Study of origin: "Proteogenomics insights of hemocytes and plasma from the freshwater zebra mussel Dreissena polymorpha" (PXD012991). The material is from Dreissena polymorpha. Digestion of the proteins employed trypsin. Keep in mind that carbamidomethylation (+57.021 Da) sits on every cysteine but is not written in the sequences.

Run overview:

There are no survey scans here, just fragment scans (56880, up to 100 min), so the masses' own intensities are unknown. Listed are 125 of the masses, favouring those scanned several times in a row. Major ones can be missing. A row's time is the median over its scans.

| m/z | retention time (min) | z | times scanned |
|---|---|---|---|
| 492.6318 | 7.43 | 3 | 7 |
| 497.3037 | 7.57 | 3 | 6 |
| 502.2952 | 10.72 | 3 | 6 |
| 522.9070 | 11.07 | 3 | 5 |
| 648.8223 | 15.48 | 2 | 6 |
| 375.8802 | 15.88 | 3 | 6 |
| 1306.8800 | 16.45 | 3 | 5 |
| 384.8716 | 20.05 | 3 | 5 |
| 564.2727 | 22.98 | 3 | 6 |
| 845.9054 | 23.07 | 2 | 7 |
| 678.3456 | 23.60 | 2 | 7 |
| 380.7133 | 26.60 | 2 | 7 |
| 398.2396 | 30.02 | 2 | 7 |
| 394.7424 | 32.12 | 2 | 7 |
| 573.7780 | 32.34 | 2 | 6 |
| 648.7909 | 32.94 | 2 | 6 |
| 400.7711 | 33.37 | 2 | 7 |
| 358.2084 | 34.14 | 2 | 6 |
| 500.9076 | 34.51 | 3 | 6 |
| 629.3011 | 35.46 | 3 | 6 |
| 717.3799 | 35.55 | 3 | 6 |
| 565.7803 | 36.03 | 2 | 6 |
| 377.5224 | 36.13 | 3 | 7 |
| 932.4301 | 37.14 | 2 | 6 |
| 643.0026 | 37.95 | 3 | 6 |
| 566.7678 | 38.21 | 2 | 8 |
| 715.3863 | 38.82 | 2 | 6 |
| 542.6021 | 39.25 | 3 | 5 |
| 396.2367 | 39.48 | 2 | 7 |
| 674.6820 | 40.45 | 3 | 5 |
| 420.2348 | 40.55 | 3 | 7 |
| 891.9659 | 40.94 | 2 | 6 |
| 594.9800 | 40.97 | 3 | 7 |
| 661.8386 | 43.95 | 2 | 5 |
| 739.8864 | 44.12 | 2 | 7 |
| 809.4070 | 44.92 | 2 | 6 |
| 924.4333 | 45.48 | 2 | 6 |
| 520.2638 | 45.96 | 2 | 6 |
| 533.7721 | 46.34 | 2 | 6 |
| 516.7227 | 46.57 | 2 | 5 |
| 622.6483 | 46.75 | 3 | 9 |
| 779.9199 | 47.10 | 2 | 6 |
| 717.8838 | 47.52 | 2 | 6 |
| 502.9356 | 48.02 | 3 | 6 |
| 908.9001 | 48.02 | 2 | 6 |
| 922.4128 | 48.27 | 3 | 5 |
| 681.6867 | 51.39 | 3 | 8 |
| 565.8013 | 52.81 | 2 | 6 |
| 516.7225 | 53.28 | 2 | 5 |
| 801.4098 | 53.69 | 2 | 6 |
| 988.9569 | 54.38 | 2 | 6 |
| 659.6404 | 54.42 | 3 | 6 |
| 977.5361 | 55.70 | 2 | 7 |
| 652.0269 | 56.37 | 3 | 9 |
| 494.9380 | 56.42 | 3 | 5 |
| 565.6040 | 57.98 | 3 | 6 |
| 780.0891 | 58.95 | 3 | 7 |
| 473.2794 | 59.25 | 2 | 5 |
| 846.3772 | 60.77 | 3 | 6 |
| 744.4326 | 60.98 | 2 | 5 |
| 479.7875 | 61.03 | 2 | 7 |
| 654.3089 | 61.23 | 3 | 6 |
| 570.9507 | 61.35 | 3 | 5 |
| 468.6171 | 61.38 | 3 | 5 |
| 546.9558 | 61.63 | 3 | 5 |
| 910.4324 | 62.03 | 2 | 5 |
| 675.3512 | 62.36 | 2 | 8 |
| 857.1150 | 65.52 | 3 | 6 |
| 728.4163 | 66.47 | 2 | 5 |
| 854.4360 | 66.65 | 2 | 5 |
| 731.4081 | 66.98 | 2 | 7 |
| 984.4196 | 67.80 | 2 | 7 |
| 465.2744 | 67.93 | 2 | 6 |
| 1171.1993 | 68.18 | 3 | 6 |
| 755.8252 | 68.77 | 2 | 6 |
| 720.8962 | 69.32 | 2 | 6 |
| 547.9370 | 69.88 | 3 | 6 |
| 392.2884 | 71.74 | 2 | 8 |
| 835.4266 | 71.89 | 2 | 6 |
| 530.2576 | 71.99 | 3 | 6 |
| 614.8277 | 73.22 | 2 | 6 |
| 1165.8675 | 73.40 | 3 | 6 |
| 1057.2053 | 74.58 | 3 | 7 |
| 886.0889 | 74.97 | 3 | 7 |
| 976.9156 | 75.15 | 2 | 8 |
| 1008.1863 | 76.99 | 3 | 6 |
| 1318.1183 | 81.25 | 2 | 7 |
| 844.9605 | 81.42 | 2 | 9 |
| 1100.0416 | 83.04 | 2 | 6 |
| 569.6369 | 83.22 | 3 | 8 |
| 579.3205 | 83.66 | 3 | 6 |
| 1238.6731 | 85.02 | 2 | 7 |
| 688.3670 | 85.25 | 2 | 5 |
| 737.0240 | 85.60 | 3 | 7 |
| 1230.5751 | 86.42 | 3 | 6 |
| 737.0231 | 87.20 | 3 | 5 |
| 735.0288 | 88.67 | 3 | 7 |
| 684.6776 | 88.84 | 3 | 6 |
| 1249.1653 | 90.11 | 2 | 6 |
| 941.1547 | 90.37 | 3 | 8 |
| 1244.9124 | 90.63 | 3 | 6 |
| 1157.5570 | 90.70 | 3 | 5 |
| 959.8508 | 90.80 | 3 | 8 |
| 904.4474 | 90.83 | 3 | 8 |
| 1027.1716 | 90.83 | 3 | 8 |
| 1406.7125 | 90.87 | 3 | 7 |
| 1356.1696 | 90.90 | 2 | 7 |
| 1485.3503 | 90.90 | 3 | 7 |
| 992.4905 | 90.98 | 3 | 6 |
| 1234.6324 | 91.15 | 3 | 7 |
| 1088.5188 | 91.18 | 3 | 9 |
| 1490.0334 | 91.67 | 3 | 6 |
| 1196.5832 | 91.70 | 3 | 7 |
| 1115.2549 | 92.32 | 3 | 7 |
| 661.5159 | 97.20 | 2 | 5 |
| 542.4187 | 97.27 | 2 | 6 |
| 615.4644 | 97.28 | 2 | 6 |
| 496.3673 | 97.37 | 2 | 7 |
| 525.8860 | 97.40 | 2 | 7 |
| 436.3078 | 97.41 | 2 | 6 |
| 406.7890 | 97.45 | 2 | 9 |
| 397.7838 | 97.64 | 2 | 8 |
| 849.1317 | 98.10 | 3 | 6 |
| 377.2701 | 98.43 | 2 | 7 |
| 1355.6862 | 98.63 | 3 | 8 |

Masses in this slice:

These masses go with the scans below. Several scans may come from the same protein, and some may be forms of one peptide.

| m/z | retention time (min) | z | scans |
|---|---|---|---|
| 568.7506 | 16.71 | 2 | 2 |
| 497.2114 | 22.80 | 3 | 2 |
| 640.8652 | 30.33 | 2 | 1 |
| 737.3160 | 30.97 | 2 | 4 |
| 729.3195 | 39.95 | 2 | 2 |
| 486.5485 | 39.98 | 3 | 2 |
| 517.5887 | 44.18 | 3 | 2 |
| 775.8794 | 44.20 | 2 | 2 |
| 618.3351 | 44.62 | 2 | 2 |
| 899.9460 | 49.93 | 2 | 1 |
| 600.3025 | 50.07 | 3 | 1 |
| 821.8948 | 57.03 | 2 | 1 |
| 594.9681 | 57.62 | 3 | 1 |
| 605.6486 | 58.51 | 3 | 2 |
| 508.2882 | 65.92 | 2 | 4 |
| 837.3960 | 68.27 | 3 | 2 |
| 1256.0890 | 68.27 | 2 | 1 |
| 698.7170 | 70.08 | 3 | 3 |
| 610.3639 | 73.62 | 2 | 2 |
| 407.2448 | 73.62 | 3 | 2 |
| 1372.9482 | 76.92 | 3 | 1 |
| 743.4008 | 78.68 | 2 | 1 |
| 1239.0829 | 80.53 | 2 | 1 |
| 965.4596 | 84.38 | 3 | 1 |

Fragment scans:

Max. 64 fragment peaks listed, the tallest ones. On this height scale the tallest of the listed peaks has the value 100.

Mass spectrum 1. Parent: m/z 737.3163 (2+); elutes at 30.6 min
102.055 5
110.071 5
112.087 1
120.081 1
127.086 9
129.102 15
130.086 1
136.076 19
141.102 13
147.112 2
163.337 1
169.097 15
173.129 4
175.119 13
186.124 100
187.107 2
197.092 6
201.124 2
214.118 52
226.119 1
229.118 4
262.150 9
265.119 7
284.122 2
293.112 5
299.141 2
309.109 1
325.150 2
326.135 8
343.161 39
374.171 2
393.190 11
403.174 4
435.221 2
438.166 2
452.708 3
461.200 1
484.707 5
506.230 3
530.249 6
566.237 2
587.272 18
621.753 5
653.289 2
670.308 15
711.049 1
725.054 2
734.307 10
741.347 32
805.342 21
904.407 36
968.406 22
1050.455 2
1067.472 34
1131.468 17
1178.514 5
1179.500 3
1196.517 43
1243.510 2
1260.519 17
Explained peaks: 175.119: y1+, 262.150: y2+, 393.190: y3+, 530.249: y4+, 587.272: y5+, 734.307: y6+, 805.342: y7+, 403.174: y7++, 968.406: y8+, 484.707: y8++, 1131.468: y9+, 566.237: y9++, 1260.519: y10+, 214.118: b2+, 343.161: b3+, 670.308: y6-CH4SO+, 741.347: y7-CH4SO+, 904.407: y8-CH4SO+, 452.708: y8-CH4SO++, 1067.472: y9-CH4SO+, 1196.517: y10-CH4SO+, 621.753: y10-H2O++, 197.092: b2-NH3+, 325.150: b3-H2O+, 326.135: b3-NH3+, 186.124: a2+, 201.124: internal-VE-CO, 229.118: internal-VE, 265.119: internal-EY-CO, 293.112: internal-EY, 102.055: Imm-E, 110.071: Imm-H, 112.087: Imm-R-NH3, 136.076: Imm-Y
Top hit: NVEYYAM[+15.9949]GHMSR, probability 0.99
Protein: Glucosylceramidase (DPMN_085471, A0A9D4BLY6)

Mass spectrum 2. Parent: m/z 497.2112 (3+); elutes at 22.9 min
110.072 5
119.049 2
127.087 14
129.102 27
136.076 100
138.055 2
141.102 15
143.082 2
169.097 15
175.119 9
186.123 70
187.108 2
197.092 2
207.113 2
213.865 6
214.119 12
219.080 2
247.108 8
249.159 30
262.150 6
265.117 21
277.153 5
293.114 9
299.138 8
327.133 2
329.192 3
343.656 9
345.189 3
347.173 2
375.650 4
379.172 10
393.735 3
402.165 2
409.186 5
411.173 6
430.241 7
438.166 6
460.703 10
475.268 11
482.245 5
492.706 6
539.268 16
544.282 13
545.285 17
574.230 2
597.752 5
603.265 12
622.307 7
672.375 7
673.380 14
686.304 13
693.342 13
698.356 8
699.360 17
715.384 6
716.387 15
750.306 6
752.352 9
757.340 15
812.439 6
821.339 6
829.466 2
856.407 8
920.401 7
Against scan 1, this peptide measures about 15.99 Da heavier. Recurring here: scan 1's b2+, y1+ and y2+. Shifted by that mass, divided by the ion's charge: that scan's y3+ to 409.186, y5+ to 603.265, y6+ to 750.306, y7+ to 821.339, y7++ to 411.173.
Explained peaks: 175.119: y1+, 262.150: y2+, 409.186: y3+, 603.265: y5+, 750.306: y6+, 375.650: y6++, 821.339: y7+, 411.173: y7++, 492.706: y8++, 574.230: y9++, 214.119: b2+, 345.189: y3-CH4SO+, 482.245: y4-CH4SO+, 265.117: y4-NH3++, 539.268: y5-CH4SO+, 686.304: y6-CH4SO+, 343.656: y6-CH4SO++, 757.340: y7-CH4SO+, 379.172: y7-CH4SO++, 402.165: y7-H2O++, 920.401: y8-CH4SO+, 460.703: y8-CH4SO++, 197.092: b2-NH3+, 186.123: a2+, 110.072: Imm-H, 136.076: Imm-Y
Top hit: NVEYYAM[+15.9949]GHM[+15.9949]SR, probability 0.99
Protein: Glucosylceramidase (DPMN_085471, A0A9D4BLY6)

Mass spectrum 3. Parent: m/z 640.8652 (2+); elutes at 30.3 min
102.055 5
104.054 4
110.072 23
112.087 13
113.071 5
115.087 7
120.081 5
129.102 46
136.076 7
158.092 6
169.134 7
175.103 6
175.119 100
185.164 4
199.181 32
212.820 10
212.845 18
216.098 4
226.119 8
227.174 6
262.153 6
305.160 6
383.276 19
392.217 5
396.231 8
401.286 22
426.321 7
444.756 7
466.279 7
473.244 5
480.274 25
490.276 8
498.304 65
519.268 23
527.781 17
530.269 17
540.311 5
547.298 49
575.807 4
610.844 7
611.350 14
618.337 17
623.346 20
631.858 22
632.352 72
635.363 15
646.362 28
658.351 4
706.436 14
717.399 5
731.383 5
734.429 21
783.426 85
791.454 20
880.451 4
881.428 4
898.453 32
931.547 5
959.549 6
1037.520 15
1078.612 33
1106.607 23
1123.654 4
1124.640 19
Explained peaks: 175.119: y1+, 490.276: y4+, 547.298: y5+, 646.362: y6+, 783.426: y7+, 392.217: y7++, 898.453: y8+, 527.781: y9++, 227.174: b2+, 383.276: b3+, 498.304: b4+, 635.363: b5+, 734.429: b6+, 791.454: b7+, 396.231: b7++, 444.756: b8++, 959.549: b9+, 480.274: b9++, 1106.607: b10+, 158.092: y1-NH3+, 305.160: y2-NH3+, 530.269: y5-NH3+, 880.451: y8-H2O+, 881.428: y8-NH3+, 1037.520: y9-NH3+, 519.268: y9-NH3++, 575.807: y10-NH3++, 618.337: b5-NH3+, 717.399: b6-NH3+, 199.181: a2+, 706.436: a6+, 931.547: a9+, 1078.612: a10+, 631.858: precursor-H2O++, 632.352: precursor-NH3++, 226.119: internal-GPA, 110.072: Imm-H, 112.087: Imm-R-NH3, 120.081: Imm-F
Top hit: LIRDHVGPAFR, probability 0.99
Protein: Glucosylceramidase (DPMN_085471, A0A9D4BLY6)

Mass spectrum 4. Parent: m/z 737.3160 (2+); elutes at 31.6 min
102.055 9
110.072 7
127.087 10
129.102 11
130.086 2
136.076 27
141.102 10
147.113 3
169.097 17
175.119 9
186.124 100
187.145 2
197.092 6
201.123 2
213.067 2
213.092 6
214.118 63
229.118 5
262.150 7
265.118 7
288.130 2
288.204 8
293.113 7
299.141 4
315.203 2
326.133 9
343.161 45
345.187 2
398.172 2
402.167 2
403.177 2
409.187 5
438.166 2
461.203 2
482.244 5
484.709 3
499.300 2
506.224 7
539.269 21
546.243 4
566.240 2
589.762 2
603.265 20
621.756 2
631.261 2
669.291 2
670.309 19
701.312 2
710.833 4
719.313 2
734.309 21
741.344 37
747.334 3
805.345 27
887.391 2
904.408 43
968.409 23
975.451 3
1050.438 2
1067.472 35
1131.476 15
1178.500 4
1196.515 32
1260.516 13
Same precursor as scan 1. A modification may sit on another residue here, which would move the fragments between the two sites. The peaks in common include scan 1's y6+, y7+, y7++, y8+, y8++, y9+, y9++ and y10+.
Explained peaks: 175.119: y1+, 262.150: y2+, 409.187: y3+, 546.243: y4+, 603.265: y5+, 734.309: y6+, 805.345: y7+, 403.177: y7++, 968.409: y8+, 484.709: y8++, 1131.476: y9+, 566.240: y9++, 1260.516: y10+, 214.118: b2+, 343.161: b3+, 506.224: b4+, 669.291: b5+, 345.187: y3-CH4SO+, 539.269: y5-CH4SO+, 670.309: y6-CH4SO+, 741.344: y7-CH4SO+, 904.408: y8-CH4SO+, 1067.472: y9-CH4SO+, 1196.515: y10-CH4SO+, 621.756: y10-H2O++, 197.092: b2-NH3+, 326.133: b3-NH3+, 186.124: a2+, 201.123: internal-VE-CO, 229.118: internal-VE, 265.118: internal-EY-CO, 293.113: internal-EY, 398.172: internal-YYA, 102.055: Imm-E, 110.072: Imm-H, 136.076: Imm-Y
Top hit: NVEYYAMGHM[+15.9949]SR, probability 0.99
Protein: Glucosylceramidase (DPMN_085471, A0A9D4BLY6)

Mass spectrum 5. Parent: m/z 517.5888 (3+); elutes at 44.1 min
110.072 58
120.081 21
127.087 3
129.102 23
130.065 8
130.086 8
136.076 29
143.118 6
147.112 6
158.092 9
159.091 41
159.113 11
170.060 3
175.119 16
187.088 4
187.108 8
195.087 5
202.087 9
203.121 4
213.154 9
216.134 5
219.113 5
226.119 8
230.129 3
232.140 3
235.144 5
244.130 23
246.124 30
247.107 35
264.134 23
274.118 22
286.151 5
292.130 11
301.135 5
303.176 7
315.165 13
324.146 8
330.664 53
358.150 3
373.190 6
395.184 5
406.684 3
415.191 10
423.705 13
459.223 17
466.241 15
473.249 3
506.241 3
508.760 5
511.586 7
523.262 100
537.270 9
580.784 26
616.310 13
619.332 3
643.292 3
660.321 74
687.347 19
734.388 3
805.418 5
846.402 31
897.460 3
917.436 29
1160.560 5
Explained peaks: 175.119: y1+, 232.140: y2+, 303.176: y3+, 466.241: y4+, 523.262: y5+, 660.321: y6+, 330.664: y6++, 846.402: y7+, 423.705: y7++, 917.436: y8+, 459.223: y8++, 508.760: y9++, 537.270: y10++, 1160.560: y11+, 580.784: y11++, 292.130: b2+, 158.092: y1-NH3+, 286.151: y3-NH3+, 506.241: y5-NH3+, 643.292: y6-NH3+, 415.191: y7-NH3++, 274.118: b2-H2O+, 373.190: b3-H2O+, 616.310: b6-H2O+, 687.347: b7-H2O+, 264.134: a2+, 511.586: precursor-H2O+++, 159.113: internal-VS-CO, 187.108: internal-VS, 195.087: internal-HG, 226.119: internal-VSG-H2O, 244.130: internal-VSG, 315.165: internal-SGVA, 324.146: internal-WH, 358.150: internal-HGY, 395.184: internal-AWH, 110.072: Imm-H, 136.076: Imm-Y, 159.091: Imm-W
Top hit: QYVSGVAWHGYAGR, probability 0.99
Protein: Glucosylceramidase (DPMN_085471, A0A9D4BLY6)

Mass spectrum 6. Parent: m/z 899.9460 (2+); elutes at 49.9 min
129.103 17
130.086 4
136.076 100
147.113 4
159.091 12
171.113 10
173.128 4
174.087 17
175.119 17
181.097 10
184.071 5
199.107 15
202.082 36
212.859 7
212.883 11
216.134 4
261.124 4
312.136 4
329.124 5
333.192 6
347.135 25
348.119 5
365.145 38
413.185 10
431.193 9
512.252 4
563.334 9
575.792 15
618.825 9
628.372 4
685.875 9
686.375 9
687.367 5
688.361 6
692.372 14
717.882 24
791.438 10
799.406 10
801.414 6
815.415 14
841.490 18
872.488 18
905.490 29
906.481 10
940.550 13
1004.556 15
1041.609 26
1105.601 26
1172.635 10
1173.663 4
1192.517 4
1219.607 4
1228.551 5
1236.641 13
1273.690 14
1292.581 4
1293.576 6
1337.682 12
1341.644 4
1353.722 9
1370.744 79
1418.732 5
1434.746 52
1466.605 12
Explained peaks: 175.119: y1+, 563.334: y4+, 692.372: y5+, 791.438: y6+, 905.490: y7+, 1004.556: y8+, 1105.601: y9+, 1236.641: y10+, 618.825: y10++, 1337.682: y11+, 1434.746: y12+, 717.882: y12++, 799.406: y13++, 202.082: b2+, 365.145: b3+, 841.490: y7-CH4SO+, 940.550: y8-CH4SO+, 1041.609: y9-CH4SO+, 1219.607: y10-NH3+, 1273.690: y11-CH4SO+, 1370.744: y12-CH4SO+, 685.875: y12-CH4SO++, 184.071: b2-H2O+, 347.135: b3-H2O+, 348.119: b3-NH3+, 174.087: a2+, 171.113: internal-PT-CO, 181.097: internal-PT-H2O, 199.107: internal-PT, 261.124: internal-YP, 431.193: internal-PTMT, 136.076: Imm-Y, 686.375: y12-CH4SO++ isotope
Top hit: NSYPTMTVNVELM[+15.9949]KR, probability 0.99
Protein: Glucosylceramidase (DPMN_085471, A0A9D4BLY6)

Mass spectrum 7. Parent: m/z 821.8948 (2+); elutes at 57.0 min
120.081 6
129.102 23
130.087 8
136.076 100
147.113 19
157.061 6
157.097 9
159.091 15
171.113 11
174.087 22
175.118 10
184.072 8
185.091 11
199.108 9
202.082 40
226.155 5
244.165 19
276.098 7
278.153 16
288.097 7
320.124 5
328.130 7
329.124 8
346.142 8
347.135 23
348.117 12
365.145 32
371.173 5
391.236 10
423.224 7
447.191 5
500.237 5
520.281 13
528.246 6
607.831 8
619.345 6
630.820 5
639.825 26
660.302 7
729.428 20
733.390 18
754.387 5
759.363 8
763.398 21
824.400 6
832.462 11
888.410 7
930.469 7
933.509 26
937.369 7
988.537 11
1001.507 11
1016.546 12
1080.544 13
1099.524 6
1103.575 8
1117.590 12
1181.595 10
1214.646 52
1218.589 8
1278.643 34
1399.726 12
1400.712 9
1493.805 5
Against scan 6, this peptide measures about 156.10 Da lighter. Shared peaks include that scan's b2+ and b3+. Shifted by that mass, divided by the ion's charge: scan 6's y10+ to 1080.544 (y9+ here), y11+ to 1181.595 (y10+ here), y12+ to 1278.643 (y11+ here), y12++ to 639.825 (y11++ here).
Explained peaks: 147.113: y1+, 278.153: y2+, 391.236: y3+, 520.281: y4+, 619.345: y5+, 733.390: y6+, 832.462: y7+, 933.509: y8+, 1080.544: y9+, 1181.595: y10+, 1278.643: y11+, 639.825: y11++, 202.082: b2+, 365.145: b3+, 129.102: y1-H2O+, 130.087: y1-NH3+, 1016.546: y9-CH4SO+, 1117.590: y10-CH4SO+, 1214.646: y11-CH4SO+, 630.820: y11-H2O++, 184.072: b2-H2O+, 347.135: b3-H2O+, 348.117: b3-NH3+, 174.087: a2+, 171.113: internal-PT-CO, 199.108: internal-PT, 328.130: internal-PTM[+15.9949]-H2O, 346.142: internal-PTM[+15.9949], 447.191: internal-PTM[+15.9949]T, 660.302: internal-PTM[+15.9949]TVN, 136.076: Imm-Y
Top hit: NSYPTM[+15.9949]TVNVELMK, probability 0.99
Protein: Glucosylceramidase (DPMN_085471, A0A9D4BLY6)

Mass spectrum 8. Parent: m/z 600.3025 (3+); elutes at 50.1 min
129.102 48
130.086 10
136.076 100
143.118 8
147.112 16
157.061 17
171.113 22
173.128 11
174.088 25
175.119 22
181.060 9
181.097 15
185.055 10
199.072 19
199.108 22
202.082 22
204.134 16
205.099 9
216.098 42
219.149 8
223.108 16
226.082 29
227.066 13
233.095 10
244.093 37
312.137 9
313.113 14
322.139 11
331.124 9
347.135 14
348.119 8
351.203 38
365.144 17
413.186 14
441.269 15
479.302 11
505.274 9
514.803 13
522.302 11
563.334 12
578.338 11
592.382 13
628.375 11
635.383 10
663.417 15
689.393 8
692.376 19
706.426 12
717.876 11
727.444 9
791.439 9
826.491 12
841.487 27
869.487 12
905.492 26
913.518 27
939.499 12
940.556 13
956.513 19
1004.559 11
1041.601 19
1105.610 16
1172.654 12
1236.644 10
The same neutral mass as scan 6, at another charge and at about the same time. Recurring here: that scan's y4+, y5+, y6+, y7+, y8+, y9+, y10+ and y12++.
Explained peaks: 175.119: y1+, 563.334: y4+, 692.376: y5+, 791.439: y6+, 905.492: y7+, 1004.559: y8+, 1105.610: y9+, 1236.644: y10+, 717.876: y12++, 202.082: b2+, 365.144: b3+, 628.375: y5-CH4SO+, 727.444: y6-CH4SO+, 841.487: y7-CH4SO+, 940.556: y8-CH4SO+, 1041.601: y9-CH4SO+, 1172.654: y10-CH4SO+, 185.055: b2-NH3+, 347.135: b3-H2O+, 348.119: b3-NH3+, 174.088: a2+, 136.076: Imm-Y
Top hit: NSYPTMTVNVELM[+15.9949]KR, probability 0.90
Protein: Glucosylceramidase (DPMN_085471, A0A9D4BLY6)

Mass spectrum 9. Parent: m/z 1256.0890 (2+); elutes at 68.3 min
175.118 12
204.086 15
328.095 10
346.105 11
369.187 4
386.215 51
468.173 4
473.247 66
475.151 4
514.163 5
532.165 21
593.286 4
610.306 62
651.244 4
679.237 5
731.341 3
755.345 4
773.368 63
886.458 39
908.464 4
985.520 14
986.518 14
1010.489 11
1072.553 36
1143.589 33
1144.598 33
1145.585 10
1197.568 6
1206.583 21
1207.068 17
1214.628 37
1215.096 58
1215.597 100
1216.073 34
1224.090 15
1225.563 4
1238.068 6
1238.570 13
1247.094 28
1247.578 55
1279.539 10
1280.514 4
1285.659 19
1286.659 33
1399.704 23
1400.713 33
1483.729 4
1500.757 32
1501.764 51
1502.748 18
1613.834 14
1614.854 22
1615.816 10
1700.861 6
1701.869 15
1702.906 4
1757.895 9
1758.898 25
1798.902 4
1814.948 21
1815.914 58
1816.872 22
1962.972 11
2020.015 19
Explained peaks: no ion series assigned
Top hit: not identified

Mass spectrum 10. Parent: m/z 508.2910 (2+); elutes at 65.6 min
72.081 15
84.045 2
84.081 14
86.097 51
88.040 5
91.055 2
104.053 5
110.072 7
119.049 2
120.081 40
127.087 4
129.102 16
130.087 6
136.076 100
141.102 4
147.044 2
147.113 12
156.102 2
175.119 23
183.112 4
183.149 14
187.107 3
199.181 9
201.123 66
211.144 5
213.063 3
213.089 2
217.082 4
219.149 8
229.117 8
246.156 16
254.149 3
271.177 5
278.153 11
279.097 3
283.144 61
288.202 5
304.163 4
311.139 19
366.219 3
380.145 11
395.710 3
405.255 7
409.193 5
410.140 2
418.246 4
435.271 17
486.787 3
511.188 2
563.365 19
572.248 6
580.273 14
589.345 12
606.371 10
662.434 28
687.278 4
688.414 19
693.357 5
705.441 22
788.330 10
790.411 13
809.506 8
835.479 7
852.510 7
Explained peaks: 175.119: y1+, 288.202: y2+, 435.271: y3+, 606.371: y4+, 705.441: y5+, 852.510: y6+, 311.139: b2+, 271.177: y2-NH3+, 418.246: y3-NH3+, 589.345: y4-NH3+, 688.414: y5-NH3+, 835.479: y6-NH3+, 283.144: a2+, 72.081: Imm-V, 86.097: Imm-L/I, 120.081: Imm-F, 136.076: Imm-Y
Top hit: YFVK[+43.0058]FIR, probability 0.90
Protein: Glucosylceramidase (DPMN_085471, A0A9D4BLY6)

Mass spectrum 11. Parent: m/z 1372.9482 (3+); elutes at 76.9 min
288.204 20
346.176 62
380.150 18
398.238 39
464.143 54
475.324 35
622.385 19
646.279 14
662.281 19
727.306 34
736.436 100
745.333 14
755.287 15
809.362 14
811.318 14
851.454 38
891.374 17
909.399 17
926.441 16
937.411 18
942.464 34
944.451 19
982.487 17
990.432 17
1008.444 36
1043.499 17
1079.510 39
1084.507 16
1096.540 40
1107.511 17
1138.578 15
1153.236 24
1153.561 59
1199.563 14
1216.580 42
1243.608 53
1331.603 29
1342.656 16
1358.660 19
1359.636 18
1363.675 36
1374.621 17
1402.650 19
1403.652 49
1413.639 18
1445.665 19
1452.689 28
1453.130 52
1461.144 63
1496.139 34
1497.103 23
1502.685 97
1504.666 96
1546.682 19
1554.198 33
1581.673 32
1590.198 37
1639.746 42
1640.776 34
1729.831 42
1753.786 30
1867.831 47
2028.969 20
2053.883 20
Explained peaks: 851.454: y7+, 982.487: y8+, 1096.540: y9+, 1243.608: y10+, 1445.665: y12+, 1502.685: y13+, 1639.746: y14+, 1753.786: y15+, 1867.831: y16+, 2053.883: y17+, 1461.144: y24++, 1504.666: y25++, 1554.198: y26++, 346.176: b3+, 662.281: b7+, 809.362: b8+, 937.411: b9+, 1008.444: b10+, 1107.511: b11+, 1079.510: y9-NH3+, 1496.139: y25-NH3++, 990.432: b10-H2O+, 380.150: internal-TYD
Top hit: VVM[+15.9949]GGSDFQAVSPYTYDDLWNNHGSDFNMDNFSIQK picked at isotope +2, probability 0.90
Protein: Glucosylceramidase (DPMN_085471, A0A9D4BLY6)

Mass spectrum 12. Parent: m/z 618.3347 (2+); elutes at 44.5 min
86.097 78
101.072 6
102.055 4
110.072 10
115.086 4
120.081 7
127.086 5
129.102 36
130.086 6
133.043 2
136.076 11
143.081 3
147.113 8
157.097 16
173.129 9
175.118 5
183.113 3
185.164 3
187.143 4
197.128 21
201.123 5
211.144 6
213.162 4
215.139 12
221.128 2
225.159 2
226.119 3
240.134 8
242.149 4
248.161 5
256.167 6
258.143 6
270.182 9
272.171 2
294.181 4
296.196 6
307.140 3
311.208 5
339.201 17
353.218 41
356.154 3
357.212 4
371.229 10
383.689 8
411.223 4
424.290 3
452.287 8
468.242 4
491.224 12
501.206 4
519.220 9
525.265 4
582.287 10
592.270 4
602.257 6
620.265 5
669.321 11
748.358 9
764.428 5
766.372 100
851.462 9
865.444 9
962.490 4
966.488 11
Explained peaks: 147.113: y1+, 248.161: y2+, 411.223: y3+, 468.242: y4+, 525.265: y5+, 582.287: y6+, 669.321: y7+, 766.372: y8+, 383.689: y8++, 865.444: y9+, 966.488: y10+, 157.097: b2+, 270.182: b3+, 371.229: b4+, 130.086: y1-NH3+, 748.358: y8-H2O+, 353.218: b4-H2O+, 452.287: b5-H2O+, 129.102: a2+, 173.129: internal-TV-CO, 183.113: internal-TV-H2O, 185.164: internal-VI-CO, 187.143: internal-IT-CO, 197.128: internal-VP, 201.123: internal-TV, 213.162: internal-VI, 215.139: internal-IT, 356.154: internal-PSGGG, 519.220: internal-PSGGGY, 86.097: Imm-L/I, 136.076: Imm-Y
Top hit: GVITVPSGGGYTK, probability 0.99
Protein: Glucosylceramidase (DPMN_085471, A0A9D4BLY6)

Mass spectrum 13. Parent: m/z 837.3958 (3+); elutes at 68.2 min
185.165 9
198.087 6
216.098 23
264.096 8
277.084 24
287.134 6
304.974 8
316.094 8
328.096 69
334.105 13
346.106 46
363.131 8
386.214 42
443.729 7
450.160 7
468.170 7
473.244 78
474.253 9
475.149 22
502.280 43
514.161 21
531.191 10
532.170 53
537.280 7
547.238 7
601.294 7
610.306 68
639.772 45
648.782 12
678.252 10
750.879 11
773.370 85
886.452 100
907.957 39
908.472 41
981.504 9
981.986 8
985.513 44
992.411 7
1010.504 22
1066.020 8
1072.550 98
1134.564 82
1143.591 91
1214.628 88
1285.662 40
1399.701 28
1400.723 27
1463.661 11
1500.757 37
Explained peaks: 386.214: y3+, 473.244: y4+, 610.306: y5+, 773.370: y6+, 886.452: y7+, 443.729: y7++, 985.513: y8+, 1072.550: y9+, 1143.591: y10+, 1214.628: y11+, 1285.662: y12+, 1399.701: y13+, 1500.757: y14+, 750.879: y14++, 907.957: y18++, 981.504: y19++, 216.098: b2+, 363.131: b3+, 1066.020: y21-NH3++, 198.087: b2-H2O+, 346.106: b3-NH3+, 475.149: b4-NH3+, 531.191: b5-H2O+, 532.170: b5-NH3+, 678.252: b6-H2O+, 992.411: b10-H2O+, 277.084: internal-M[+15.9949]E, 287.134: internal-TNA, 316.094: internal-M[+15.9949]EG-H2O, 334.105: internal-M[+15.9949]EG
Top hit: QSM[+15.9949]EGFGGSLTNAAASVIYHSPNR, probability 0.99
Protein: Glucosylceramidase (DPMN_085471, A0A9D4BLY6)

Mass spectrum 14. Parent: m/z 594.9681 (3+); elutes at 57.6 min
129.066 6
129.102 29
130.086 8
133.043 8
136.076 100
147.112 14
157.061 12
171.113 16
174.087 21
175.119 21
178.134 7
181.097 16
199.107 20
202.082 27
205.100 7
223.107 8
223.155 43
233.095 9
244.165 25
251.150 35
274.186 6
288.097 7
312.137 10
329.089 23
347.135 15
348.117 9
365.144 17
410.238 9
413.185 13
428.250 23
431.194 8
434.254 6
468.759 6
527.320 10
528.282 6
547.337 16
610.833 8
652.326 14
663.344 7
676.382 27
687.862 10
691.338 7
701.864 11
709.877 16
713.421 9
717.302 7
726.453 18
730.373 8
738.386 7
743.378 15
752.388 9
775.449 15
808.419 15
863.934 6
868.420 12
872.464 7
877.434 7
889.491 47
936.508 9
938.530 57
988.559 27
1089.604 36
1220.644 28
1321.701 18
Relative to scan 6, the neutral mass is about 15.99 Da lighter. Recurring here: scan 6's b2+, b3+ and y1+. Shifted by that mass: that scan's y4+ to 547.337, y5+ to 676.382, y6+ to 775.449, y7+ to 889.491, y8+ to 988.559.
Explained peaks: 175.119: y1+, 434.254: y3+, 547.337: y4+, 676.382: y5+, 775.449: y6+, 889.491: y7+, 988.559: y8+, 1089.604: y9+, 1220.644: y10+, 610.833: y10++, 1321.701: y11+, 709.877: y12++, 202.082: b2+, 365.144: b3+, 872.464: y7-NH3+, 347.135: b3-H2O+, 348.117: b3-NH3+, 174.087: a2+, 171.113: internal-PT-CO, 181.097: internal-PT-H2O, 199.107: internal-PT, 205.100: internal-TM-CO, 233.095: internal-TM, 431.194: internal-PTMT, 136.076: Imm-Y
Top hit: NSYPTMTVNVELMKR, probability 0.99
Protein: Glucosylceramidase (DPMN_085471, A0A9D4BLY6)

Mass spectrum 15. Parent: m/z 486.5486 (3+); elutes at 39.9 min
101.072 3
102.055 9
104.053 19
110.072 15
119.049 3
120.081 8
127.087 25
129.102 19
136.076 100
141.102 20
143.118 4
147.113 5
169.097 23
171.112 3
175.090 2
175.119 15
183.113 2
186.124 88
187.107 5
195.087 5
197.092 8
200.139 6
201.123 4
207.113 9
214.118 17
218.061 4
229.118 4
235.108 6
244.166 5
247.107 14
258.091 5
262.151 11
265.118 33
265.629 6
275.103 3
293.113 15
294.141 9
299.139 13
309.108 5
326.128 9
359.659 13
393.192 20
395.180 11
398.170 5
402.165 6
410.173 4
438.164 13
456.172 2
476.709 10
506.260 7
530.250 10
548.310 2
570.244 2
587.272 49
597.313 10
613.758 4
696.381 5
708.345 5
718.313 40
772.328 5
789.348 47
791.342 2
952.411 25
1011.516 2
Against scan 4, this peptide measures about 15.99 Da lighter. Recurring here: that scan's b2+, y1+ and y2+. Moved by the same mass: that scan's y3+ to 393.192, y4+ to 530.250, y5+ to 587.272, y6+ to 718.313, y7+ to 789.348.
Explained peaks: 175.119: y1+, 262.151: y2+, 393.192: y3+, 530.250: y4+, 265.629: y4++, 587.272: y5+, 294.141: y5++, 718.313: y6+, 359.659: y6++, 789.348: y7+, 395.180: y7++, 952.411: y8+, 476.709: y8++, 214.118: b2+, 570.244: y5-NH3+, 772.328: y7-NH3+, 613.758: y10-H2O++, 197.092: b2-NH3+, 186.124: a2+, 195.087: internal-GH, 201.123: internal-VE-CO, 207.113: internal-YA-CO, 229.118: internal-VE, 235.108: internal-YA, 265.118: internal-EY-CO, 275.103: internal-EY-H2O, 293.113: internal-EY, 326.128: internal-MGH, 398.170: internal-YYA, 438.164: internal-EYY-H2O, 456.172: internal-EYY, 102.055: Imm-E, 104.053: Imm-M, 110.072: Imm-H, 136.076: Imm-Y
Top hit: NVEYYAMGHMSR, probability 0.99
Protein: Glucosylceramidase (DPMN_085471, A0A9D4BLY6)

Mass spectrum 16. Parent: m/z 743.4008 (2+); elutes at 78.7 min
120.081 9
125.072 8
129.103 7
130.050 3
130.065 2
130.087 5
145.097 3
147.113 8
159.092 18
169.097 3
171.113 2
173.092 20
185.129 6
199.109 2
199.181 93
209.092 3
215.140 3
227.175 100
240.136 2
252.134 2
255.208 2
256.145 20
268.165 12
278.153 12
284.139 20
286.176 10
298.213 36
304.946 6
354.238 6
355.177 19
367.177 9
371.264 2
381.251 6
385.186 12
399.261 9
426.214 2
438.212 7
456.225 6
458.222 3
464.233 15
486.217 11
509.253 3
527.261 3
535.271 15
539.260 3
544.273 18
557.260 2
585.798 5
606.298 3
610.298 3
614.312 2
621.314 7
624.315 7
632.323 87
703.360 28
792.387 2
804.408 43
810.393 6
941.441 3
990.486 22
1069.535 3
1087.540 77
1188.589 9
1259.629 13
Explained peaks: 147.113: y1+, 278.153: y2+, 464.233: y3+, 535.271: y4+, 632.323: y5+, 703.360: y6+, 804.408: y7+, 990.486: y8+, 1087.540: y9+, 544.273: y9++, 1188.589: y10+, 1259.629: y11+, 227.175: b2+, 298.213: b3+, 399.261: b4+, 129.103: y1-H2O+, 130.087: y1-NH3+, 1069.535: y9-H2O+, 621.314: y11-H2O++, 381.251: b4-H2O+, 199.181: a2+, 371.264: a4+, 145.097: internal-AT-CO, 169.097: internal-AP, 171.113: internal-TP-CO, 173.092: internal-AT, 185.129: internal-LA, 199.109: internal-TP, 240.136: internal-APA, 256.145: internal-PW-CO, 268.165: internal-LAT-H2O, 284.139: internal-PW, 286.176: internal-LAT, 355.177: internal-PAW, 367.177: internal-TPW-H2O, 385.186: internal-TPW, 426.214: internal-APAW, 456.225: internal-ATPW, 486.217: internal-PAWM, 624.315: internal-PWTAPA, 159.092: Imm-W
Top hit: ILATPWTAPAWMK, probability 0.99
Protein: Glucosylceramidase (DPMN_085471, A0A9D4BLY6)

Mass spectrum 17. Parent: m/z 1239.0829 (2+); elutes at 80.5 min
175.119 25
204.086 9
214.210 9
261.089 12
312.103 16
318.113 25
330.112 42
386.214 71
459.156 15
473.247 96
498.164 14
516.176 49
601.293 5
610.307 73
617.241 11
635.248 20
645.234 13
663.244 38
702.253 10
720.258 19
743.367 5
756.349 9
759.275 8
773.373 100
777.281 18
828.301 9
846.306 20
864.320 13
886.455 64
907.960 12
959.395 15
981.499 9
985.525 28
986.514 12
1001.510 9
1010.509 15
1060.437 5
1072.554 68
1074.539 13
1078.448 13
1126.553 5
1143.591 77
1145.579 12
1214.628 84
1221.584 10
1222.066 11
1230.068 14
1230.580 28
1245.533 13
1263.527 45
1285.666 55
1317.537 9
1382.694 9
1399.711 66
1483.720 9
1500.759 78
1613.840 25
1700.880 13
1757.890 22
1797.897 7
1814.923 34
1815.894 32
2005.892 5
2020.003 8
Compared with scan 13, the neutral mass is about 33.01 Da lighter. The peaks in common include scan 13's y9+, y10+, y11+, y12+, y13+, y14+, y18++ and y19++. Shifted by that mass: that scan's b3+ to 330.112.
Explained peaks: 175.119: y1+, 386.214: y3+, 473.247: y4+, 610.307: y5+, 773.373: y6+, 886.455: y7+, 985.525: y8+, 1072.554: y9+, 1143.591: y10+, 1214.628: y11+, 1285.666: y12+, 1399.711: y13+, 1500.759: y14+, 1613.840: y15+, 1700.880: y16+, 1757.890: y17+, 1814.923: y18+, 907.960: y18++, 981.499: y19++, 1074.539: y21++, 330.112: b3+, 459.156: b4+, 516.176: b5+, 663.244: b6+, 777.281: b8+, 864.320: b9+, 1078.448: b11+, 1263.527: b13+, 756.349: y6-NH3+, 1126.553: y10-NH3+, 1382.694: y13-NH3+, 1483.720: y14-NH3+, 1797.897: y18-NH3+, 312.103: b3-H2O+, 498.164: b5-H2O+, 645.234: b6-H2O+, 702.253: b7-H2O+, 759.275: b8-H2O+, 846.306: b9-H2O+, 959.395: b10-H2O+, 1060.437: b11-H2O+, 1245.533: b13-H2O+, 1317.537: b14-NH3+, 635.248: a6+, 1230.068: precursor-H2O++, 261.089: internal-ME, 318.113: internal-MEG
Top hit: [-17.0265]-QSMEGFGGSLTNAAASVIYHSPNR, probability 0.99
Protein: Glucosylceramidase (DPMN_085471, A0A9D4BLY6)

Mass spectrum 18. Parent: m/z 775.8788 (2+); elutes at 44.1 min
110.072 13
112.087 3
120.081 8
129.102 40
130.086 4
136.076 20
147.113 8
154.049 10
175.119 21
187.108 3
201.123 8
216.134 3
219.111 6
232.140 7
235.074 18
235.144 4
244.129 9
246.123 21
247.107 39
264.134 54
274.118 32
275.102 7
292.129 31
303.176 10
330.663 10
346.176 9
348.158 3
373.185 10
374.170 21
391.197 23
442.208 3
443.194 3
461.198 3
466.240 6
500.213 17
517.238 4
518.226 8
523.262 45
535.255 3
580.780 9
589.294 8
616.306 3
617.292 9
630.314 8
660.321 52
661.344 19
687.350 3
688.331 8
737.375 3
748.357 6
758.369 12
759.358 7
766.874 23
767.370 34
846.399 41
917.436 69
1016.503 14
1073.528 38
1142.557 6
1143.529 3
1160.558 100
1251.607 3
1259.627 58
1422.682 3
Same neutral mass as scan 5, at another charge and at about the same time. Shared peaks include scan 5's y3+, y4+, y5+, y6+, y7+, y8+, y11+ and y11++.
Explained peaks: 175.119: y1+, 232.140: y2+, 303.176: y3+, 466.240: y4+, 523.262: y5+, 660.321: y6+, 846.399: y7+, 917.436: y8+, 1016.503: y9+, 1073.528: y10+, 1160.558: y11+, 580.780: y11++, 1259.627: y12+, 630.314: y12++, 1422.682: y13+, 292.129: b2+, 391.197: b3+, 535.255: b5+, 1142.557: y11-H2O+, 1143.529: y11-NH3+, 274.118: b2-H2O+, 275.102: b2-NH3+, 373.185: b3-H2O+, 374.170: b3-NH3+, 461.198: b4-NH3+, 517.238: b5-H2O+, 518.226: b5-NH3+, 616.306: b6-H2O+, 617.292: b6-NH3+, 687.350: b7-H2O+, 688.331: b7-NH3+, 264.134: a2+, 766.874: precursor-H2O++, 767.370: precursor-NH3++, 187.108: internal-VS, 244.129: internal-VSG, 110.072: Imm-H, 112.087: Imm-R-NH3, 136.076: Imm-Y
Top hit: QYVSGVAWHGYAGR, probability 0.99
Protein: Glucosylceramidase (DPMN_085471, A0A9D4BLY6)

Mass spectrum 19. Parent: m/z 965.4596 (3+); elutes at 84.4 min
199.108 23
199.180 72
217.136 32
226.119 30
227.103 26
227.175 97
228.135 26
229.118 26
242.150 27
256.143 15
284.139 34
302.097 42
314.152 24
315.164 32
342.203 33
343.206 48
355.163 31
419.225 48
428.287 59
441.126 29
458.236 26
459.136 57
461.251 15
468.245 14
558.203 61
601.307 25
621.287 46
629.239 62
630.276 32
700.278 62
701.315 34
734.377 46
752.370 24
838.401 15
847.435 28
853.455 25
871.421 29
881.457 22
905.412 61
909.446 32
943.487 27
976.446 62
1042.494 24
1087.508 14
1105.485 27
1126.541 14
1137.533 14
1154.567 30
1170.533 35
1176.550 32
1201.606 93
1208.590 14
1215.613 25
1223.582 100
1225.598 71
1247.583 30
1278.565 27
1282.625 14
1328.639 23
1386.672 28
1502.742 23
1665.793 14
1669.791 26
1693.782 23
Explained peaks: 419.225: y4+, 621.287: y6+, 734.377: y7+, 847.435: y8+, 1126.541: y10+, 1223.582: y11+, 1386.672: y12+, 1669.791: y14+, 227.175: b2+, 853.455: b7+, 1154.567: b9+, 1225.598: b10+, 1137.533: b18++, 315.164: y3-NH3+, 1208.590: b10-NH3+, 199.180: a2+
Top hit: LLIFDHNWDAPWYPEQILSDSNAK with a sodium ion in place of a proton (+21.982 Da); the site is not settled, probability 0.40 or none of these, probability 0.60
Protein: Glucosylceramidase (DPMN_085471, A0A9D4BLY6), if the peptide is right

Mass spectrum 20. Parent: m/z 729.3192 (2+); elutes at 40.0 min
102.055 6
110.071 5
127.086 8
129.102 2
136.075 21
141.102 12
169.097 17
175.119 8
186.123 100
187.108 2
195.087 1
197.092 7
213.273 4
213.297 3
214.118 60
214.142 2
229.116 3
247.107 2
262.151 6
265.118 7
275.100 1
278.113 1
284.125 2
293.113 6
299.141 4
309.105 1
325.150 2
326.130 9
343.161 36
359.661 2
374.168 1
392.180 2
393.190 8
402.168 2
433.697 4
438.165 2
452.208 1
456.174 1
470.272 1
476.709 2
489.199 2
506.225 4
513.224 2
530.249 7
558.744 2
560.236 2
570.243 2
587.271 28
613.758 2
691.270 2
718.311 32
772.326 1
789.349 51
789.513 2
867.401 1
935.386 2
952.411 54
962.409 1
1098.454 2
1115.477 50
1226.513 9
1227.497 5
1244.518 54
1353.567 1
The same neutral mass as scan 15, in a different charge state and at about the same time. Recurring here: that scan's y3+, y4+, y5+, y6+, y6++, y7+, y8+ and y8++.
Explained peaks: 175.119: y1+, 262.151: y2+, 393.190: y3+, 530.249: y4+, 587.271: y5+, 718.311: y6+, 359.661: y6++, 789.349: y7+, 952.411: y8+, 476.709: y8++, 1115.477: y9+, 1244.518: y10+, 214.118: b2+, 343.161: b3+, 506.225: b4+, 513.224: y4-NH3+, 570.243: y5-NH3+, 772.326: y7-NH3+, 935.386: y8-NH3+, 1098.454: y9-NH3+, 1226.513: y10-H2O+, 1227.497: y10-NH3+, 613.758: y10-H2O++, 197.092: b2-NH3+, 325.150: b3-H2O+, 326.130: b3-NH3+, 489.199: b4-NH3+, 186.123: a2+, 195.087: internal-GH, 229.116: internal-VE, 265.118: internal-EY-CO, 275.100: internal-EY-H2O, 293.113: internal-EY, 374.168: internal-VEY-H2O, 392.180: internal-VEY, 438.165: internal-EYY-H2O, 456.174: internal-EYY, 102.055: Imm-E, 110.071: Imm-H, 136.075: Imm-Y
Top hit: NVEYYAMGHMSR, probability 0.99
Protein: Glucosylceramidase (DPMN_085471, A0A9D4BLY6)

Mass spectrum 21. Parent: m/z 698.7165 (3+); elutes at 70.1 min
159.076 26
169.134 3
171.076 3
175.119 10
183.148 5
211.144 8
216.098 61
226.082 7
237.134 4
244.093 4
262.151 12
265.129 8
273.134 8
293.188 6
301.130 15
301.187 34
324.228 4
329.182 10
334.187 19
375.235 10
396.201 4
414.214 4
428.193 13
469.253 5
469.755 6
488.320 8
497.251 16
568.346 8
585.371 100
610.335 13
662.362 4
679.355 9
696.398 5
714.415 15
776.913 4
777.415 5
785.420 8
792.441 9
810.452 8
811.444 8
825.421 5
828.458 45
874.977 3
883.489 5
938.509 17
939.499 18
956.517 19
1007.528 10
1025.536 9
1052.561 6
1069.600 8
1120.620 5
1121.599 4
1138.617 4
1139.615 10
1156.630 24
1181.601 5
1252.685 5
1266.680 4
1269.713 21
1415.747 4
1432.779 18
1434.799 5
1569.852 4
Explained peaks: 175.119: y1+, 262.151: y2+, 375.235: y3+, 488.320: y4+, 585.371: y5+, 293.188: y5++, 714.415: y6+, 828.458: y7+, 956.517: y8+, 1069.600: y9+, 1156.630: y10+, 1269.713: y11+, 1432.779: y12+, 785.420: y13++, 883.489: y15++, 159.076: b2+, 216.098: b3+, 329.182: b4+, 662.362: b7+, 825.421: b8+, 938.509: b9+, 469.755: b9++, 1025.536: b10+, 1138.617: b11+, 1266.680: b12+, 568.346: y5-NH3+, 696.398: y6-H2O+, 810.452: y7-H2O+, 1139.615: y10-NH3+, 1252.685: y11-NH3+, 1415.747: y12-NH3+, 776.913: y13-NH3++, 874.977: y15-NH3++, 1007.528: b10-H2O+, 1120.620: b11-H2O+, 301.187: a4+, 183.148: internal-IP-CO, 211.144: internal-IP, 226.082: internal-NE-H2O, 237.134: internal-VH, 244.093: internal-NE, 273.134: internal-HY-CO, 301.130: internal-HY, 324.228: internal-PLL, 334.187: internal-PVH, 414.214: internal-HYL, 497.251: internal-PVHY, 610.335: internal-PVHYL, 777.415: y13-NH3++ isotope
Top hit: SAGIPVHYLSLQNEPLLSR, probability 0.99
Protein: Glucosylceramidase (DPMN_085471, A0A9D4BLY6)

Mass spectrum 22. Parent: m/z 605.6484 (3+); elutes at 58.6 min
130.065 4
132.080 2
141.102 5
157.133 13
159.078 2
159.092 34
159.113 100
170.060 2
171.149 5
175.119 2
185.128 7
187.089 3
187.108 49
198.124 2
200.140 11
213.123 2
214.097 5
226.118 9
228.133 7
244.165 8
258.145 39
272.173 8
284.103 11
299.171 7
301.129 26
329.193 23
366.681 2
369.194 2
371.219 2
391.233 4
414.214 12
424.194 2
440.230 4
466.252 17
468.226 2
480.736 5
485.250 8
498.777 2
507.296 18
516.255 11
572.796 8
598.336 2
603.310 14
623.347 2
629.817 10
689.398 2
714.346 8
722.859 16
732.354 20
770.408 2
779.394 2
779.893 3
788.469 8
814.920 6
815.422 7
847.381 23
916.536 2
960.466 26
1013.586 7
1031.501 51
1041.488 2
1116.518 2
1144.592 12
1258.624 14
Explained peaks: 175.119: y1+, 272.173: y2+, 329.193: y3+, 466.252: y4+, 603.310: y5+, 732.354: y6+, 366.681: y6++, 847.381: y7+, 424.194: y7++, 960.466: y8+, 480.736: y8++, 1031.501: y9+, 516.255: y9++, 1144.592: y10+, 572.796: y10++, 1258.624: y11+, 629.817: y11++, 722.859: y12++, 779.394: y13++, 814.920: y14++, 187.108: b2+, 258.145: b3+, 714.346: y6-H2O+, 159.113: a2+, 157.133: internal-AL-CO, 185.128: internal-AL, 200.140: internal-NI-CO, 228.133: internal-NI, 299.171: internal-NIA, 301.129: internal-WN, 414.214: internal-LWN, 485.250: internal-ALWN, 159.092: Imm-W, 779.893: y13++ isotope, 815.422: y14++ isotope
Top hit: SVALWNIALDEHHGPR, probability 0.99
Protein: Glucosylceramidase (DPMN_085471, A0A9D4BLY6)

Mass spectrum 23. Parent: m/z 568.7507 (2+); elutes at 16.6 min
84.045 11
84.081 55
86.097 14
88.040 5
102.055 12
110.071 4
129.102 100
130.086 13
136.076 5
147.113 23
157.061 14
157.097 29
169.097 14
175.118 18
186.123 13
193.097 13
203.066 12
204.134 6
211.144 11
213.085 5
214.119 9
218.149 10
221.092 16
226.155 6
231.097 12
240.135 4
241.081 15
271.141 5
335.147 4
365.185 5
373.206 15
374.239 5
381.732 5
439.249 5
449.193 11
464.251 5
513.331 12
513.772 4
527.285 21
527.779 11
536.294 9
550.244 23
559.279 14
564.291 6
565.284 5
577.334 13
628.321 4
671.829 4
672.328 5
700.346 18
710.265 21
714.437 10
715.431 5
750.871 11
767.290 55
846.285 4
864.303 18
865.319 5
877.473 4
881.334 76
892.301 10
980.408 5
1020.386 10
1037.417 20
Explained peaks: 175.118: y1+, 335.147: y2+, 449.193: y3+, 550.244: y4+, 710.265: y5+, 767.290: y6+, 881.334: y7+, 980.408: y8+, 1037.417: y9+, 157.097: b2+, 864.303: y7-NH3+, 1020.386: y9-NH3+, 129.102: a2+, 186.123: internal-VN-CO, 214.119: internal-VN, 271.141: internal-GVN
Top hit: VGVNGCTNCR, probability 0.99
Protein: Glucosylceramidase (DPMN_085471, A0A9D4BLY6)

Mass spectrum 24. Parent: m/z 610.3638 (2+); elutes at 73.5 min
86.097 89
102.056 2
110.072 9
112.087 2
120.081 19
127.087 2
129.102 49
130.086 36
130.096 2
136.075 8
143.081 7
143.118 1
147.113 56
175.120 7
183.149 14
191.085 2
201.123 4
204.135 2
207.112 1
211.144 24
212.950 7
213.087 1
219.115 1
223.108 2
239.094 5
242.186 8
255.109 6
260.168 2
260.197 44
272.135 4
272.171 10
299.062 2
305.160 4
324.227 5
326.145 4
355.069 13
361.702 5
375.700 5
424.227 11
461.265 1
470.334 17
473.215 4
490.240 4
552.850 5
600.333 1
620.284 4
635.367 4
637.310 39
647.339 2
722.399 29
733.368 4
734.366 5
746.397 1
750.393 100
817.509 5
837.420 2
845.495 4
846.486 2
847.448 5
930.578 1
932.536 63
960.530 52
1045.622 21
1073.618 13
Explained peaks: 147.113: y1+, 260.197: y2+, 470.334: y4+, 552.850: y9++, 272.135: b2+, 490.240: b4+, 637.310: b5+, 750.393: b6+, 375.700: b6++, 847.448: b7+, 424.227: b7++, 960.530: b8+, 1073.618: b9+, 129.102: y1-H2O+, 130.086: y1-NH3+, 242.186: y2-H2O+, 255.109: b2-NH3+, 326.145: b3-NH3+, 473.215: b4-NH3+, 620.284: b5-NH3+, 733.368: b6-NH3+, 722.399: a6+, 932.536: a8+, 1045.622: a9+, 183.149: internal-IP-CO, 211.144: internal-IP, 219.115: internal-AF, 324.227: internal-IPI, 86.097: Imm-L/I, 112.087: Imm-R-NH3, 120.081: Imm-F
Top hit: DRAFFIPIIK, probability 0.99
Protein: Glucosylceramidase (DPMN_085471, A0A9D4BLY6)

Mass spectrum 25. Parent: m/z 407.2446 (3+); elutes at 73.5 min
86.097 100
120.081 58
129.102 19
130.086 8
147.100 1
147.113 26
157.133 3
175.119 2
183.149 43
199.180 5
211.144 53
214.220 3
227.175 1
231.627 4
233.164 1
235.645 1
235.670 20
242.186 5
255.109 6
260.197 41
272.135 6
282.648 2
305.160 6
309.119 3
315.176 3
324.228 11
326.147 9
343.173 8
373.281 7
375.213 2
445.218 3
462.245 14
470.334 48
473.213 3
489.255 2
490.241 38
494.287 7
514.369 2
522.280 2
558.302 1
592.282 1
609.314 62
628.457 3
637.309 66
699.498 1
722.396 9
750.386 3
The same neutral mass as scan 24, in a different charge state and at about the same time. The peaks in common include scan 24's b2+, b4+, b5+, b6+, y1+, y2+ and y4+.
Explained peaks: 147.113: y1+, 260.197: y2+, 373.281: y3+, 470.334: y4+, 235.670: y4++, 272.135: b2+, 343.173: b3+, 490.241: b4+, 637.309: b5+, 750.386: b6+, 129.102: y1-H2O+, 130.086: y1-NH3+, 242.186: y2-H2O+, 255.109: b2-NH3+, 326.147: b3-NH3+, 473.213: b4-NH3+, 315.176: a3+, 462.245: a4+, 609.314: a5+, 722.396: a6+, 183.149: internal-IP-CO, 199.180: internal-II-CO, 211.144: internal-IP, 227.175: internal-II, 324.228: internal-IPI, 375.213: internal-RAF, 522.280: internal-RAFF, 86.097: Imm-L/I, 120.081: Imm-F
Top hit: DRAFFIPIIK, probability 0.99
Protein: Glucosylceramidase (DPMN_085471, A0A9D4BLY6)

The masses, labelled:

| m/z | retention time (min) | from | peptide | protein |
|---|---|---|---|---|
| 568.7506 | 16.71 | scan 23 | VGVNGCTNCR | Glucosylceramidase (A0A9D4BLY6) |
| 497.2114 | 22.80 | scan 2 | NVEYYAM[+15.9949]GHM[+15.9949]SR | Glucosylceramidase (A0A9D4BLY6) |
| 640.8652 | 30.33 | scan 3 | LIRDHVGPAFR | Glucosylceramidase (A0A9D4BLY6) |
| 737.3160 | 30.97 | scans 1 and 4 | NVEYYAM[+15.9949]GHMSR | Glucosylceramidase (A0A9D4BLY6) |
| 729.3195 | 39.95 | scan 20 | NVEYYAMGHMSR | Glucosylceramidase (A0A9D4BLY6) |
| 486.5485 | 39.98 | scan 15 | NVEYYAMGHMSR | Glucosylceramidase (A0A9D4BLY6) |
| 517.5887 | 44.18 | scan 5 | QYVSGVAWHGYAGR | Glucosylceramidase (A0A9D4BLY6) |
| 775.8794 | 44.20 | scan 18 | QYVSGVAWHGYAGR | Glucosylceramidase (A0A9D4BLY6) |
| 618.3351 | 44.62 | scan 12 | GVITVPSGGGYTK | Glucosylceramidase (A0A9D4BLY6) |
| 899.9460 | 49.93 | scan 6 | NSYPTMTVNVELM[+15.9949]KR | Glucosylceramidase (A0A9D4BLY6) |
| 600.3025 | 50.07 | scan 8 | NSYPTMTVNVELM[+15.9949]KR | Glucosylceramidase (A0A9D4BLY6) |
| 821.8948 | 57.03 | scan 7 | NSYPTM[+15.9949]TVNVELMK | Glucosylceramidase (A0A9D4BLY6) |
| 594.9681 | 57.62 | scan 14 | NSYPTMTVNVELMKR | Glucosylceramidase (A0A9D4BLY6) |
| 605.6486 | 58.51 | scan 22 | SVALWNIALDEHHGPR | Glucosylceramidase (A0A9D4BLY6) |
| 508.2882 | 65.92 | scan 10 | YFVK[+43.0058]FIR | Glucosylceramidase (A0A9D4BLY6) |
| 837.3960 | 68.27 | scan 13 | QSM[+15.9949]EGFGGSLTNAAASVIYHSPNR | Glucosylceramidase (A0A9D4BLY6) |
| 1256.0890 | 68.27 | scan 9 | unlabelled | - |
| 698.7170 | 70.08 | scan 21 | SAGIPVHYLSLQNEPLLSR | Glucosylceramidase (A0A9D4BLY6) |
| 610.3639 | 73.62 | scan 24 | DRAFFIPIIK | Glucosylceramidase (A0A9D4BLY6) |
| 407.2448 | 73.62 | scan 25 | DRAFFIPIIK | Glucosylceramidase (A0A9D4BLY6) |
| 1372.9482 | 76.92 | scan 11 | VVM[+15.9949]GGSDFQAVSPYTYDDLWNNHGSDFNMDNFSIQK picked at isotope +2 | Glucosylceramidase (A0A9D4BLY6) |
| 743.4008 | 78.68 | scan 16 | ILATPWTAPAWMK | Glucosylceramidase (A0A9D4BLY6) |
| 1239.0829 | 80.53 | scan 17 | [-17.0265]-QSMEGFGGSLTNAAASVIYHSPNR | Glucosylceramidase (A0A9D4BLY6) |
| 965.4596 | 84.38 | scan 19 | LLIFDHNWDAPWYPEQILSDSNAK plus a sodium ion in place of a proton (+21.982 Da), site not determined (only a guess) | Glucosylceramidase (A0A9D4BLY6), if the peptide is right |

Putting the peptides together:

- Scans 1, 2, 3, 4, 5, 6, 7, 8, 10, 11, 12, 13, 14, 15, 16, 17, 18, 20, 21, 22, 23, 24 and 25: 14 peptides of Glucosylceramidase (DPMN_085471, A0A9D4BLY6). These scans cover residues 69-92, 114-159, 170-182, 205-211, 215-259, 291-304 and 356-406 of its 430 residues. Scan 19 may belong here too.